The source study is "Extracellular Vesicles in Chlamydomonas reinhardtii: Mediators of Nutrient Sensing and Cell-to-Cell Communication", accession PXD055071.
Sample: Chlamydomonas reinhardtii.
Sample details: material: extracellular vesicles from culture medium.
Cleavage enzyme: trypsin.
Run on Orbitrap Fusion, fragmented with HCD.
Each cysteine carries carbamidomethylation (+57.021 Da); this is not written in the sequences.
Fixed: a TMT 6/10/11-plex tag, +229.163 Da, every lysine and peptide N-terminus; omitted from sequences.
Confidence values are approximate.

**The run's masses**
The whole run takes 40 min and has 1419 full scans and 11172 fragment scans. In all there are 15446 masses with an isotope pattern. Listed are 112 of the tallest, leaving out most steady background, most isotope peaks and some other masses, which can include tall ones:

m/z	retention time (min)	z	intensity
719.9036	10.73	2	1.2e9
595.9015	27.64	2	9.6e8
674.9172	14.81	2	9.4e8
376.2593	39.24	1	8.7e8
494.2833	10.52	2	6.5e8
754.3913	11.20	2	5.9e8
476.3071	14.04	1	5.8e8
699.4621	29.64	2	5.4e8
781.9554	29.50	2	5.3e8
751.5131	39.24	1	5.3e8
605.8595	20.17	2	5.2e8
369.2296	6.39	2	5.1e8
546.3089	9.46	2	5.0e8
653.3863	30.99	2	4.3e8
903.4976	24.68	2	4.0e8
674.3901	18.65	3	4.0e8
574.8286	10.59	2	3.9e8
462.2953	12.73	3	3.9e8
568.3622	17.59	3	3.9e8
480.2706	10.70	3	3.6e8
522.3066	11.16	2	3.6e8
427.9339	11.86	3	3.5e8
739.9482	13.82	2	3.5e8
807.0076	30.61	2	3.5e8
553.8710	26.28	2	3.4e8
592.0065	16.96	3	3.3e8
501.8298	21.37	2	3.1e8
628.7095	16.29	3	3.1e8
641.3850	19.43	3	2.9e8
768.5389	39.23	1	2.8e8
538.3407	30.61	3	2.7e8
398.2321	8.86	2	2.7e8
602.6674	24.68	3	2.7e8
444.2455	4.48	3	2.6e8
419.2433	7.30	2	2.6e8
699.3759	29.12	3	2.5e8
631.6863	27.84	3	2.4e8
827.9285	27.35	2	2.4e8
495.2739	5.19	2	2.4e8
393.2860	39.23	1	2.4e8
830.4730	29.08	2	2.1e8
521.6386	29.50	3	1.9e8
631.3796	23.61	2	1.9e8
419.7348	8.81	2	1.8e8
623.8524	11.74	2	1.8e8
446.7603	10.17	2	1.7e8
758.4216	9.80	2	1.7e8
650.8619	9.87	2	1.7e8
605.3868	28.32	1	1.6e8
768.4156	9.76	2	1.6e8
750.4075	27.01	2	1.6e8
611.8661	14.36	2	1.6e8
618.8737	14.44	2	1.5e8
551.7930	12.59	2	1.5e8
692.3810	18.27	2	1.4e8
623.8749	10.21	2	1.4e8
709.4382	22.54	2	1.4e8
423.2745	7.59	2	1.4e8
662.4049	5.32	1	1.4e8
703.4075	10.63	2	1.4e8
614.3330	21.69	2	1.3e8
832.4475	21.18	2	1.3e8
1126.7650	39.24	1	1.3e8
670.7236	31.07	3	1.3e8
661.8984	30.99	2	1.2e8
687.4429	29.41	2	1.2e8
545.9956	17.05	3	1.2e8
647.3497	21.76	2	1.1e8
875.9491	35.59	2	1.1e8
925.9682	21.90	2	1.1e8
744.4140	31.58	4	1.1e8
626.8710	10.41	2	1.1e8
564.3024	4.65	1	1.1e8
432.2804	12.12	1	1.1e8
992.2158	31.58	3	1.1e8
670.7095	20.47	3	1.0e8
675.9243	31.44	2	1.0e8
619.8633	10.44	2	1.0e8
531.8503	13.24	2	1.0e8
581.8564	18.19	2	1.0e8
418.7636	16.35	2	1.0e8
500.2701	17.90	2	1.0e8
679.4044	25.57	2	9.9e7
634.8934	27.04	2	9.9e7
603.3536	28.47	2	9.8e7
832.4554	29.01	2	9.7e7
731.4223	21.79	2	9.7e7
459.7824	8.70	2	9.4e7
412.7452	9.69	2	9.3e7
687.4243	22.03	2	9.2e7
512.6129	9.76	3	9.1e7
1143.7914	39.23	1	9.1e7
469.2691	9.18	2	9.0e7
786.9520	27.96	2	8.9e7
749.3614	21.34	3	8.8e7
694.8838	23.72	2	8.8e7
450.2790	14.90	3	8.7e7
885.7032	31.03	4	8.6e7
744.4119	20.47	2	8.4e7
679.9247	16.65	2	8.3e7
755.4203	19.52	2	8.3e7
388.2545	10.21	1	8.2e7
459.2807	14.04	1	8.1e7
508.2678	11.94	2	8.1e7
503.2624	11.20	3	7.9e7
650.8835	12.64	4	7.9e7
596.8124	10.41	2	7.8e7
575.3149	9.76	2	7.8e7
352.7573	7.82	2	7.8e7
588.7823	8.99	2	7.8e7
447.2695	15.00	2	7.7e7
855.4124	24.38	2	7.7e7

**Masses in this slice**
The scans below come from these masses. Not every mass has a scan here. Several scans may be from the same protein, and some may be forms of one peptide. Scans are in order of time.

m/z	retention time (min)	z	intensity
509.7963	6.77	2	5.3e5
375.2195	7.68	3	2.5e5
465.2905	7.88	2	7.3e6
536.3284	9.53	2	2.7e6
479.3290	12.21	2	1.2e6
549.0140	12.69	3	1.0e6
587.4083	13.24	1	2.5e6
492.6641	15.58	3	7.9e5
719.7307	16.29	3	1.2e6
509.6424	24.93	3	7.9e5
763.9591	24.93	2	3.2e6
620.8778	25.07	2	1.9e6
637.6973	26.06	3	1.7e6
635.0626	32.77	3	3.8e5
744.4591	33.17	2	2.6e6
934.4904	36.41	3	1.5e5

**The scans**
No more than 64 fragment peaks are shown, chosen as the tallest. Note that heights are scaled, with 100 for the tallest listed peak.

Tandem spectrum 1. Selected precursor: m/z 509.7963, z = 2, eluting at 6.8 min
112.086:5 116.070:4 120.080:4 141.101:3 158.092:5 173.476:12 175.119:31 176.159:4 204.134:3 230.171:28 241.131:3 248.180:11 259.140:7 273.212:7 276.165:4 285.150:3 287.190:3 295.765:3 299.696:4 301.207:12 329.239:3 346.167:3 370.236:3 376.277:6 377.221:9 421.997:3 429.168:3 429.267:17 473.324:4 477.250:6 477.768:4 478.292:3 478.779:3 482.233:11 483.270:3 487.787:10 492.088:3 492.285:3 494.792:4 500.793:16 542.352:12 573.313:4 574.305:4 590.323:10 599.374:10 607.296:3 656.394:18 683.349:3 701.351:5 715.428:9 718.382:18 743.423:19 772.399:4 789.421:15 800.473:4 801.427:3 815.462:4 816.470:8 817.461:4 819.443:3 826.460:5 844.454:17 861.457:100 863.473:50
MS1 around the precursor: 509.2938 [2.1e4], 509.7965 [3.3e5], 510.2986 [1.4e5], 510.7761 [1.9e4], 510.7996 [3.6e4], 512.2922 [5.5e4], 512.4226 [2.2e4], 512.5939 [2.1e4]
Fragment matches: 175.119: y1+, 276.165: y2+, 477.250: y5+, 590.323: y6+, 718.382: y7+, 301.207: b1+, 429.267: b2+, 542.352: b3+, 599.374: b4+, 656.394: b5+, 743.423: b6+, 158.092: y1-NH3+, 259.140: y2-NH3+, 346.167: y3-NH3+, 701.351: y7-NH3+, 826.460: b7-H2O+, 273.212: a1+, 715.428: a6+, 500.793: precursor-H2O++, 112.086: immonium R-NH3, 230.171: whole tag
Proposed peptides:
- AQLGGSTR (99%)
Source protein: SAP domain-containing protein (CHLRE_15g635650v5, A0A0M5MUP5)

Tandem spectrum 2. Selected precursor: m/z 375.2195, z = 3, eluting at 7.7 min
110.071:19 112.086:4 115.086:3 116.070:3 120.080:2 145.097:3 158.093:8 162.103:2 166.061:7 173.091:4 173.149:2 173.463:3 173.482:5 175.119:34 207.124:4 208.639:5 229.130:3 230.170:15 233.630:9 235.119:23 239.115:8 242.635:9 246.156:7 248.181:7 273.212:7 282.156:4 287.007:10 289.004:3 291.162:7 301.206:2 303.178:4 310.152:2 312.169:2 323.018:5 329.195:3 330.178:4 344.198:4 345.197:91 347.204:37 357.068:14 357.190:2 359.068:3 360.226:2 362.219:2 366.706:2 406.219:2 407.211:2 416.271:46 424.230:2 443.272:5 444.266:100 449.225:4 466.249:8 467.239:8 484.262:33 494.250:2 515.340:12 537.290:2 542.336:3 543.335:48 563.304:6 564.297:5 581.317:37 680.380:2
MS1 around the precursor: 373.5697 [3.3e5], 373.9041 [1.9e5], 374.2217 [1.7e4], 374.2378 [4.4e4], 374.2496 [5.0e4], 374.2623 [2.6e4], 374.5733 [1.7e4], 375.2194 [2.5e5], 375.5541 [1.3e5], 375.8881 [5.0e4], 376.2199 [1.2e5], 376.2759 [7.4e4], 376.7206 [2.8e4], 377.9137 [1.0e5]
Fragment matches: 175.119: y1+, 246.156: y2+, 347.204: y3+, 484.262: y4+, 242.635: y4++, 581.317: y5+, 291.162: y5++, 680.380: y6+, 345.197: b1+, 444.266: b2+, 543.335: b3+, 158.093: y1-NH3+, 229.130: y2-NH3+, 329.195: y3-H2O+, 330.178: y3-NH3+, 466.249: y4-H2O+, 467.239: y4-NH3+, 233.630: y4-H2O++, 563.304: y5-H2O+, 282.156: y5-H2O++, 416.271: a2+, 515.340: a3+, 145.097: internal-TA-CO, 173.091: internal-TA, 207.124: internal-PH-CO, 235.119: internal-PH, 239.115: internal-HT, 310.152: internal-HTA, 110.071: immonium H, 112.086: immonium R-NH3, 230.170: whole tag
Proposed peptides:
- DVVPHTAR (99%)
Source protein: Dihydroorotase, mitochondrial (CHLRE_11g467550v5, A0A2K3D822)

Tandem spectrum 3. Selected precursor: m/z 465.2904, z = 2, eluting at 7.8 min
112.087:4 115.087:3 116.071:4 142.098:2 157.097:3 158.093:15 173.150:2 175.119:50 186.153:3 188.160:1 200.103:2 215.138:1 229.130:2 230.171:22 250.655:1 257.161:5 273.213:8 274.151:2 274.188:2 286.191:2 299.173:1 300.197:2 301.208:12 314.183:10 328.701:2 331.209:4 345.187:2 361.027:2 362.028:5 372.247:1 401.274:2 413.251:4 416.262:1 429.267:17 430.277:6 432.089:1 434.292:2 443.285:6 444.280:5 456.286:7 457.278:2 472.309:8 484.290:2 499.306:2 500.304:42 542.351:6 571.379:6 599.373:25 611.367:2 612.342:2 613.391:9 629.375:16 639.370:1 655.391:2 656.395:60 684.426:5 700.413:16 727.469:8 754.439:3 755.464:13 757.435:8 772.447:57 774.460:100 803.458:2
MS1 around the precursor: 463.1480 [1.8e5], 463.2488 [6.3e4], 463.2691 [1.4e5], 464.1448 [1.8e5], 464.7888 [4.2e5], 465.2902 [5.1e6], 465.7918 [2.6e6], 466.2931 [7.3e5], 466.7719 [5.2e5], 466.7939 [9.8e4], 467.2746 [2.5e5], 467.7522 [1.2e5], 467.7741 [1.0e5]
Fragment matches: 175.119: y1+, 274.188: y2+, 331.209: y3+, 430.277: y4+, 629.375: y6+, 301.208: b1+, 429.267: b2+, 500.304: b3+, 599.373: b4+, 656.395: b5+, 755.464: b6+, 158.093: y1-NH3+, 257.161: y2-NH3+, 314.183: y3-NH3+, 413.251: y4-NH3+, 484.290: y5-NH3+, 612.342: y6-NH3+, 639.370: b5-NH3+, 273.213: a1+, 401.274: a2+, 472.309: a3+, 571.379: a4+, 727.469: a6+, 456.286: precursor-H2O++, 157.097: internal-VG, 200.103: internal-QA, 299.173: internal-QAV, 112.087: immonium R-NH3, 230.171: whole tag
Proposed peptides:
- AQAVGVR (85%)
- none of these (15%)

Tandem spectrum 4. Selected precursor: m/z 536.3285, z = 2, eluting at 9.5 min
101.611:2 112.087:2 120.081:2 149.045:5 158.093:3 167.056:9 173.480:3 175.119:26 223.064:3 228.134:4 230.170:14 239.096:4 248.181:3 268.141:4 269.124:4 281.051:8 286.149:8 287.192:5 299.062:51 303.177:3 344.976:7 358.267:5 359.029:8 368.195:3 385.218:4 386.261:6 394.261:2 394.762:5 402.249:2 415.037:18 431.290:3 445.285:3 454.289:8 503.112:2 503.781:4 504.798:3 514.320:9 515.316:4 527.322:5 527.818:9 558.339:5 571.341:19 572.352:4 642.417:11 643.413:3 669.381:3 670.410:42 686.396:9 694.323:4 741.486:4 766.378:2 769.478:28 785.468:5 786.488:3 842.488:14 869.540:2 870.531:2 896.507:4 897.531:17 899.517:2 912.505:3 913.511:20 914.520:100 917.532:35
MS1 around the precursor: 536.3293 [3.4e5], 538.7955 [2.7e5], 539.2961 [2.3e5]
Fragment matches: 175.119: y1+, 303.177: y2+, 402.249: y3+, 558.339: y5+, 686.396: y6+, 785.468: y7+, 287.192: b1+, 386.261: b2+, 514.320: b3+, 571.341: b4+, 670.410: b5+, 769.478: b6+, 897.531: b7+, 158.093: y1-NH3+, 286.149: y2-NH3+, 385.218: y3-NH3+, 358.267: a2+, 642.417: a5+, 741.486: a6+, 869.540: a7+, 527.322: precursor-H2O++, 527.818: precursor-NH3++, 112.087: immonium R-NH3, 230.170: whole tag
Proposed peptides:
- GVQGVVQR (99%)
Source protein: Uncharacterized protein (CHLRE_10g417700v5, A8ID84)

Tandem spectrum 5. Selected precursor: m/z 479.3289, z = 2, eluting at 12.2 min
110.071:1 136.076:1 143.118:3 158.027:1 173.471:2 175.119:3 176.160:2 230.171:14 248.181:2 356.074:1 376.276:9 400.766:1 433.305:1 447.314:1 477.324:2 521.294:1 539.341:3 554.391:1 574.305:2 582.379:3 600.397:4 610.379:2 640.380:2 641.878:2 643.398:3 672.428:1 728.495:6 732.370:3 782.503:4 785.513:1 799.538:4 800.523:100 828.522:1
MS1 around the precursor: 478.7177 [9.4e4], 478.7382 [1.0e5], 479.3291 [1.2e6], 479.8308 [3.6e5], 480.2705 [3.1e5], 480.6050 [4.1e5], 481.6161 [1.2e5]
Fragment matches: nothing assigned
Proposed peptides: unassigned

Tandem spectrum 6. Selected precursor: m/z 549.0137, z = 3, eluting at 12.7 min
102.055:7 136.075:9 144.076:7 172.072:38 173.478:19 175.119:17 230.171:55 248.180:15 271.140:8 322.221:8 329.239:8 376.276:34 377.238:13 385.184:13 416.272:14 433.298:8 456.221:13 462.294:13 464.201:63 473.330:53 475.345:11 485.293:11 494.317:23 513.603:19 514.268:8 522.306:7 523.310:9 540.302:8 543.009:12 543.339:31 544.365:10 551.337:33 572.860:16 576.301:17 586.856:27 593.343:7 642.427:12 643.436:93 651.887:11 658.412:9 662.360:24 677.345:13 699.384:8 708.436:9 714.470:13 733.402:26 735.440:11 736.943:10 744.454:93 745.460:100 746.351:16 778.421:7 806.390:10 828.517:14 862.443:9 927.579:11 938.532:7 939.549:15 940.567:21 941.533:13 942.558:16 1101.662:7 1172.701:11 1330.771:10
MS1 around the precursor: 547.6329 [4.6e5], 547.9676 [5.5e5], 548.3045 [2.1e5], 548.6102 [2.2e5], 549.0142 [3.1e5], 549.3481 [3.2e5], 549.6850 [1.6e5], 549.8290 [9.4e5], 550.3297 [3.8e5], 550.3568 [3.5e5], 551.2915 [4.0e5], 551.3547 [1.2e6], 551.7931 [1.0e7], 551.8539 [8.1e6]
Fragment matches: 376.276: y1+, 473.330: y2+, 544.365: y3+, 658.412: y4+, 651.887: y8++, 494.317: b5++, 1101.662: b6+, 551.337: b6++, 1172.701: b7+, 586.856: b7++, 543.009: precursor-H2O+++, 543.339: precursor-NH3+++, 102.055: immonium E, 230.171: whole tag
Proposed peptides:
- LKGTENAPK (98%)
Source protein: arginine--tRNA ligase (CHLRE_03g143887v5, A0A2K3DV46)

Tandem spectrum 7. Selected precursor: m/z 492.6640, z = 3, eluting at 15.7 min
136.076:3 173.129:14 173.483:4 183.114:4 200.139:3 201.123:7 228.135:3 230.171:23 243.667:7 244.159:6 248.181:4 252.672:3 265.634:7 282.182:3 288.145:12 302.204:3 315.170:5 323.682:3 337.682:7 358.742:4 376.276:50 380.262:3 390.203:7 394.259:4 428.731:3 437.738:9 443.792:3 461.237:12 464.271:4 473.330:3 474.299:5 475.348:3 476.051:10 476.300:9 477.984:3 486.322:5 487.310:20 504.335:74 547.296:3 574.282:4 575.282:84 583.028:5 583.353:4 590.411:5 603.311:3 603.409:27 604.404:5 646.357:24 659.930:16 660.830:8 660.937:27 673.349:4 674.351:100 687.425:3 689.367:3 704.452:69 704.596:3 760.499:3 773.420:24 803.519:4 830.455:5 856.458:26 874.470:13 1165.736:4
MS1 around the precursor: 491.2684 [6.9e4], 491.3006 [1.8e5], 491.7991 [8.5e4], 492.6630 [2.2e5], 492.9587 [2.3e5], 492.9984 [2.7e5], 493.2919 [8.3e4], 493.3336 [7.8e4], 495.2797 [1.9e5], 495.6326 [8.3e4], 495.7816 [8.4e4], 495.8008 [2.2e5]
Fragment matches: 376.276: y1+, 590.411: y3+, 358.742: b2++, 394.259: b3++, 443.792: b4++, 230.171: whole tag
Proposed peptides:
- KEAVTIK (90%)
Source protein: GH16 domain-containing protein (CHLRE_12g509200v5, A0A2K3D2P5)

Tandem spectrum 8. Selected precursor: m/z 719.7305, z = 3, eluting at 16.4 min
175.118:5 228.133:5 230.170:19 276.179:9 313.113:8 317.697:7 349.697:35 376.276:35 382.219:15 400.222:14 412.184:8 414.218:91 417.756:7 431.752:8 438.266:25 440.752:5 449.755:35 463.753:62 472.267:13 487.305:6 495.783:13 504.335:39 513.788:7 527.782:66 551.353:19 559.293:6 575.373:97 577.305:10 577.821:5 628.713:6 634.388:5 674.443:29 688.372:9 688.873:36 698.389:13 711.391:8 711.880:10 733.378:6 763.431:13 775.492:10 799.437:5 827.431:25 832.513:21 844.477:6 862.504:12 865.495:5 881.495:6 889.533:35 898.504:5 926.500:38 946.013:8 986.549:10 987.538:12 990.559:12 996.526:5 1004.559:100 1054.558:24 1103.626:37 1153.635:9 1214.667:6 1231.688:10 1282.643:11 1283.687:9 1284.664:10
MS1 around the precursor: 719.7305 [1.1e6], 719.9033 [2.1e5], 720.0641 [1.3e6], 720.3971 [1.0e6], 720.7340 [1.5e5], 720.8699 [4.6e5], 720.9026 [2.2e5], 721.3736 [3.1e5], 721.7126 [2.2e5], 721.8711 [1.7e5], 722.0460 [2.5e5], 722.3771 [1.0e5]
Fragment matches: 376.276: y1+, 504.335: y2+, 575.373: y3+, 674.443: y4+, 775.492: y5+, 832.513: y6+, 889.533: y7+, 1004.559: y8+, 1103.626: y9+, 1231.688: y10+, 438.266: b2+, 551.353: b3+, 276.179: b3++, 698.389: b4+, 349.697: b4++, 827.431: b5+, 414.218: b5++, 926.500: b6+, 463.753: b6++, 1054.558: b7+, 527.782: b7++, 1153.635: b8+, 487.305: y2-NH3+, 986.549: y8-H2O+, 987.538: y8-NH3+, 1214.667: y10-NH3+, 634.388: b4-CH4SO+, 763.431: b5-CH4SO+, 862.504: b6-CH4SO+, 990.559: b7-CH4SO+, 799.437: a5+, 898.504: a6+, 228.133: internal-VQ, 400.222: internal-TVAQ, 230.170: whole tag
Proposed peptides:
- AHLM[Oxidation]EVQVN[Deamidated]GGTVAQK (99%)
Source protein: Uncharacterized protein (CHLRE_10g417700v5, A8ID84)

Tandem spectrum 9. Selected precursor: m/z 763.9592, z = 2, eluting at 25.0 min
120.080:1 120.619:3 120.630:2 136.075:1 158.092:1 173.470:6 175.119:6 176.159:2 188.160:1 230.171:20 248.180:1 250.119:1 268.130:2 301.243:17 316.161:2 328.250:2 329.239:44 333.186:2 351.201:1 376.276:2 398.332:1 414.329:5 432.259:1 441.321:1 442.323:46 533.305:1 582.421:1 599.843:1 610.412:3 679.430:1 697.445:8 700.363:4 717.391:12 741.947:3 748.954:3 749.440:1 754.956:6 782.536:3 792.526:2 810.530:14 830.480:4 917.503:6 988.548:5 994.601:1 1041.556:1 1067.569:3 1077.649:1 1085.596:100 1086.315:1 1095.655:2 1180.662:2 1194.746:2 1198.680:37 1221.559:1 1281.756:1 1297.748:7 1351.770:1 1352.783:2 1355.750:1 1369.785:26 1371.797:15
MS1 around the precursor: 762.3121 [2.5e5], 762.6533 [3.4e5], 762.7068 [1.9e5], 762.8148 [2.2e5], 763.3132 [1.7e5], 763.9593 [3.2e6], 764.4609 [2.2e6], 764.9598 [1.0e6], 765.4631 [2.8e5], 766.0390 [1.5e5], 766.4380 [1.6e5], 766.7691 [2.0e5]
Fragment matches: 175.119: y1+, 333.186: y3+, 432.259: y4+, 533.305: y5+, 717.391: y7+, 830.480: y8+, 917.503: y9+, 988.548: y10+, 1085.596: y11+, 1198.680: y12+, 599.843: y12++, 329.239: b1+, 442.323: b2+, 610.412: b4+, 697.445: b5+, 810.530: b6+, 994.601: b8+, 1095.655: b9+, 1194.746: b10+, 1281.756: b11+, 1352.783: b12+, 158.092: y1-NH3+, 316.161: y3-NH3+, 700.363: y7-NH3+, 1180.662: y12-H2O+, 679.430: b5-H2O+, 792.526: b6-H2O+, 1077.649: b9-H2O+, 301.243: a1+, 414.329: a2+, 582.421: a4+, 782.536: a6+, 754.956: precursor-H2O++, 230.171: whole tag
Proposed peptides:
- VLPASLPSTVSAR (99%)
Source protein: SAP domain-containing protein (CHLRE_15g635650v5, A0A0M5MUP5)

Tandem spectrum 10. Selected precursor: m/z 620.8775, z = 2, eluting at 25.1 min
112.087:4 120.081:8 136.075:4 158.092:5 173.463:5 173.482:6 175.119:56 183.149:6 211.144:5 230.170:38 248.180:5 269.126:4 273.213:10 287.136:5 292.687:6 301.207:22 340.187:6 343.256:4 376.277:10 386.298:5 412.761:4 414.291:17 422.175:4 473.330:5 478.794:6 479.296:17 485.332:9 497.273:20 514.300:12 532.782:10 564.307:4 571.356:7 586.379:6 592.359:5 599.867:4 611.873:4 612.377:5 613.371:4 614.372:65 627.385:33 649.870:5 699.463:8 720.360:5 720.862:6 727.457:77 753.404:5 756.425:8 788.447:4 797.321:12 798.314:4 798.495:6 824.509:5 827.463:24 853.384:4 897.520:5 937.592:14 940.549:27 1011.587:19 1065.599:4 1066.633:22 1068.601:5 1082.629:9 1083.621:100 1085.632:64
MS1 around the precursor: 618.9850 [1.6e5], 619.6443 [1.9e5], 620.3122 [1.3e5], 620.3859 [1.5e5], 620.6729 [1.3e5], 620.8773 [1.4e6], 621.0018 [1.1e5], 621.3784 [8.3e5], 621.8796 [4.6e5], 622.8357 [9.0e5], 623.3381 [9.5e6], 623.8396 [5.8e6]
Fragment matches: 175.119: y1+, 514.300: y4+, 627.385: y5+, 756.425: y6+, 827.463: y7+, 940.549: y8+, 301.207: b1+, 414.291: b2+, 485.332: b3+, 614.372: b4+, 727.457: b5+, 824.509: b6+, 937.592: b7+, 1066.633: b8+, 158.092: y1-NH3+, 287.136: y2-NH3+, 497.273: y4-NH3+, 273.213: a1+, 386.298: a2+, 586.379: a4+, 699.463: a5+, 611.873: precursor-H2O++, 183.149: internal-LP-CO, 211.144: internal-LP, 340.187: internal-ELP, 112.087: immonium R-NH3, 230.170: whole tag, 612.377: precursor-H2O++ 13C
Proposed peptides:
- ALAELPLER (99%)
Source protein: SAP domain-containing protein (CHLRE_15g635650v5, A0A0M5MUP5)

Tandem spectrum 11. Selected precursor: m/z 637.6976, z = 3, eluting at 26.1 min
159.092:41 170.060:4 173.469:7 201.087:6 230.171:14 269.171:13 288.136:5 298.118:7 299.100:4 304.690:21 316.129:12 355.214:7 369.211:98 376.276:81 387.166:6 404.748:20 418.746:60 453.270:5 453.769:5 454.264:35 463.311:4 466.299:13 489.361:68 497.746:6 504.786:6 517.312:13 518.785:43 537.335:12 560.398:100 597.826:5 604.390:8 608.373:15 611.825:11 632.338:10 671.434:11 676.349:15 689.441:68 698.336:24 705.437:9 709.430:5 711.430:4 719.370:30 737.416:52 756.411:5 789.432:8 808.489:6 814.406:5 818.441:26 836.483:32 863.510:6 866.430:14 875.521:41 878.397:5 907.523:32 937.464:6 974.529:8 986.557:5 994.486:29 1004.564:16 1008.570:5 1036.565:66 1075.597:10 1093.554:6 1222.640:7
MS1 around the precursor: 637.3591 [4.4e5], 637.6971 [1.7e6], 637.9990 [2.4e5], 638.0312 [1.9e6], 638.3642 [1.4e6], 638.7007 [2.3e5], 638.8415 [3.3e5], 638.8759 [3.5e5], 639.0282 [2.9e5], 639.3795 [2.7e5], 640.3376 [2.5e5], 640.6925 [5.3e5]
Fragment matches: 376.276: y1+, 489.361: y2+, 560.398: y3+, 689.441: y4+, 875.521: y5+, 1004.564: y6+, 1075.597: y7+, 466.299: b2+, 537.335: b3+, 269.171: b3++, 608.373: b4+, 304.690: b4++, 737.416: b5+, 369.211: b5++, 836.483: b6+, 418.746: b6++, 907.523: b7+, 454.264: b7++, 1036.565: b8+, 518.785: b8++, 1222.640: b9+, 611.825: b9++, 676.349: b10++, 671.434: y4-H2O+, 986.557: y6-H2O+, 808.489: a6+, 1008.570: a8+, 201.087: internal-AE, 288.136: internal-EW-CO, 298.118: internal-EW-H2O, 316.129: internal-EW, 387.166: internal-AEW, 159.092: immonium W, 230.171: whole tag
Proposed peptides:
- VHAAEVAEWEALK (99%)
Source protein: SAP domain-containing protein (CHLRE_15g635650v5, A0A0M5MUP5)

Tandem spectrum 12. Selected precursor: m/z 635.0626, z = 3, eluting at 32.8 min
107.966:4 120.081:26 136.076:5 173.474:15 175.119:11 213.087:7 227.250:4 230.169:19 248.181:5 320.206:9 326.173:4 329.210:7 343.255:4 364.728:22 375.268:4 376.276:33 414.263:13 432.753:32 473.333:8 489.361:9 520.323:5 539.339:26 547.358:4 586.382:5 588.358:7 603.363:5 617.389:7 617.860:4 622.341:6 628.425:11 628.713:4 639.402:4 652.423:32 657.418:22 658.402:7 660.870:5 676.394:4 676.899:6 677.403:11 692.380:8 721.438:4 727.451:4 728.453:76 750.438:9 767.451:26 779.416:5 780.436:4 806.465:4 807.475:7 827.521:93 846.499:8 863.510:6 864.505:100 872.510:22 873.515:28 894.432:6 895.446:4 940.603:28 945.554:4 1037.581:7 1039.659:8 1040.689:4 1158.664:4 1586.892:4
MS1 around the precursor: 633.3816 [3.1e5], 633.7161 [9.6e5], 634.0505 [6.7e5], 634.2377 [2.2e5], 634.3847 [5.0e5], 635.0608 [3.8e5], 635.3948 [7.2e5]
Fragment matches: nothing assigned
Proposed peptides: none found

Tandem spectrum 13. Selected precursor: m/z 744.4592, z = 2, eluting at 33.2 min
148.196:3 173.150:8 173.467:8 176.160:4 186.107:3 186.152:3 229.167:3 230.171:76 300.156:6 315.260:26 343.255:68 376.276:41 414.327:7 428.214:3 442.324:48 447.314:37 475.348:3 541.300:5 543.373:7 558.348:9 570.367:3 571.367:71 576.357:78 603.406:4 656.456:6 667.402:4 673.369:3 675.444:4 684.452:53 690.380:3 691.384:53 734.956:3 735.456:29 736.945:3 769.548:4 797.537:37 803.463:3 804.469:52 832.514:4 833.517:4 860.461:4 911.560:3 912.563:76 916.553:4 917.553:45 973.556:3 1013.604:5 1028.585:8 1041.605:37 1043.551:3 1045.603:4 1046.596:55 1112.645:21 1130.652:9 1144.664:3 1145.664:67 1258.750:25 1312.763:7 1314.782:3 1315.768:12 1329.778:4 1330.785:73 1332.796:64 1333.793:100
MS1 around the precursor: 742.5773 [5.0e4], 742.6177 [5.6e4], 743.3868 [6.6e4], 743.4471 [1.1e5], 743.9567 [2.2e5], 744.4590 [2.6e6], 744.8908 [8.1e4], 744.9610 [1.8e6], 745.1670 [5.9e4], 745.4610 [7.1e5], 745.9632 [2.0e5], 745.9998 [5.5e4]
Fragment matches: 376.276: y1+, 447.314: y2+, 576.357: y3+, 691.384: y4+, 804.469: y5+, 917.553: y6+, 1046.596: y7+, 1145.664: y8+, 343.255: b1+, 442.324: b2+, 571.367: b3+, 684.452: b4+, 797.537: b5+, 912.563: b6+, 1041.605: b7+, 1112.645: b8+, 558.348: y3-H2O+, 673.369: y4-H2O+, 1028.585: y7-H2O+, 315.260: a1+, 414.327: a2+, 543.373: a3+, 656.456: a4+, 1013.604: a7+, 735.456: precursor-H2O++, 230.171: whole tag
Proposed peptides:
- LVELLDEAK (99%)
Source protein: arginine--tRNA ligase (CHLRE_03g143887v5, A0A2K3DV46)

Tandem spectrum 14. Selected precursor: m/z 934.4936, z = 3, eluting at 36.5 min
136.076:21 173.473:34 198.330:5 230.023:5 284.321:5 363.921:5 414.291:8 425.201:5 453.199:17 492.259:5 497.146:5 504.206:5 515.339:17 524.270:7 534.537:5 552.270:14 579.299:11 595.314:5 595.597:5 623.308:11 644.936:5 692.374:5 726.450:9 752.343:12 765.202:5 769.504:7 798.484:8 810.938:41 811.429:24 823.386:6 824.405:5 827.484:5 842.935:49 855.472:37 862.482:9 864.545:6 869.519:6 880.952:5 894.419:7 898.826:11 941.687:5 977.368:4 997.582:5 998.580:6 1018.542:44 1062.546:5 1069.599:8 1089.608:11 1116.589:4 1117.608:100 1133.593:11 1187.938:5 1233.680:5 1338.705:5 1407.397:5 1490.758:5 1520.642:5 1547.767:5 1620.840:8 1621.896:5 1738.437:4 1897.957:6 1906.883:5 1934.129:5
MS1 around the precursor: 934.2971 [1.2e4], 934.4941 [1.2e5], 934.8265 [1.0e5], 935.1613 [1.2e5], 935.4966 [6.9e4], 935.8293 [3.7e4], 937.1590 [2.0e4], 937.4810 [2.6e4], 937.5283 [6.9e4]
Fragment matches: 492.259: y4+, 579.299: y5+, 692.374: y6+, 862.482: y8+, 1062.546: y10+, 1133.593: y11+, 1490.758: y14+, 842.935: y16++, 414.291: b2+, 515.339: b3+, 855.472: b7+, 1018.542: b8+, 1117.608: b9+, 798.484: y8-CH4SO+, 869.519: y9-CH4SO+, 1069.599: y11-CH4SO+, 810.938: y16-CH4SO++, 827.484: a7+, 1089.608: a9+, 453.199: internal-PPEE, 504.206: internal-PGGEY, 552.270: internal-PPEEV, 623.308: internal-PPEEVA, 136.076: immonium Y
Proposed peptides:
- ALTPGGEYVPPEEVAEAAVLSVAM[Oxidation]R (99%)
Source protein: SAP domain-containing protein (CHLRE_15g635650v5, A0A0M5MUP5)

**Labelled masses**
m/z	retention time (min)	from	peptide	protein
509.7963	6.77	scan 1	AQLGGSTR	SAP domain-containing protein (A0A0M5MUP5)
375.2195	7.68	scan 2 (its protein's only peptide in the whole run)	DVVPHTAR	Dihydroorotase, mitochondrial (A0A2K3D822) (rests on one peptide)
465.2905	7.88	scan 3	AQAVGVR	-
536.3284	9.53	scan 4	GVQGVVQR	Uncharacterized protein (A8ID84)
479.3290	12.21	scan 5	unlabelled	-
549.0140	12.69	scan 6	LKGTENAPK	arginine--tRNA ligase (A0A2K3DV46)
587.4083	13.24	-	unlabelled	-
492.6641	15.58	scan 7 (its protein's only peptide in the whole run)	KEAVTIK	GH16 domain-containing protein (A0A2K3D2P5) (rests on one peptide)
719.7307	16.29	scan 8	AHLM[Oxidation]EVQVN[Deamidated]GGTVAQK	Uncharacterized protein (A8ID84)
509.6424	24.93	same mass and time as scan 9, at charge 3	VLPASLPSTVSAR	SAP domain-containing protein (A0A0M5MUP5)
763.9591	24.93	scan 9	VLPASLPSTVSAR	SAP domain-containing protein (A0A0M5MUP5)
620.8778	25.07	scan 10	ALAELPLER	SAP domain-containing protein (A0A0M5MUP5)
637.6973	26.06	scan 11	VHAAEVAEWEALK	SAP domain-containing protein (A0A0M5MUP5)
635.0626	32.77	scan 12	unlabelled	-
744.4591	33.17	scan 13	LVELLDEAK	arginine--tRNA ligase (A0A2K3DV46)
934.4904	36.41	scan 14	ALTPGGEYVPPEEVAEAAVLSVAM[Oxidation]R	SAP domain-containing protein (A0A0M5MUP5)

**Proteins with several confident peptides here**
- Scans 1, 9, 10, 11 and 14: 5 peptides of SAP domain-containing protein (CHLRE_15g635650v5, A0A0M5MUP5). These scans cover residues 326-333, 589-597, 1100-1112, 1146-1158 and 1332-1356 of its 2794 residues.
- Scans 4 and 8: 2 peptides of Uncharacterized protein (CHLRE_10g417700v5, A8ID84). These scans cover residues 176-191 and 225-232 of its 386 residues.
- Scans 6 and 13: 2 peptides of arginine--tRNA ligase (CHLRE_03g143887v5, A0A2K3DV46). These scans cover residues 58-66 and 406-414 of its 595 residues.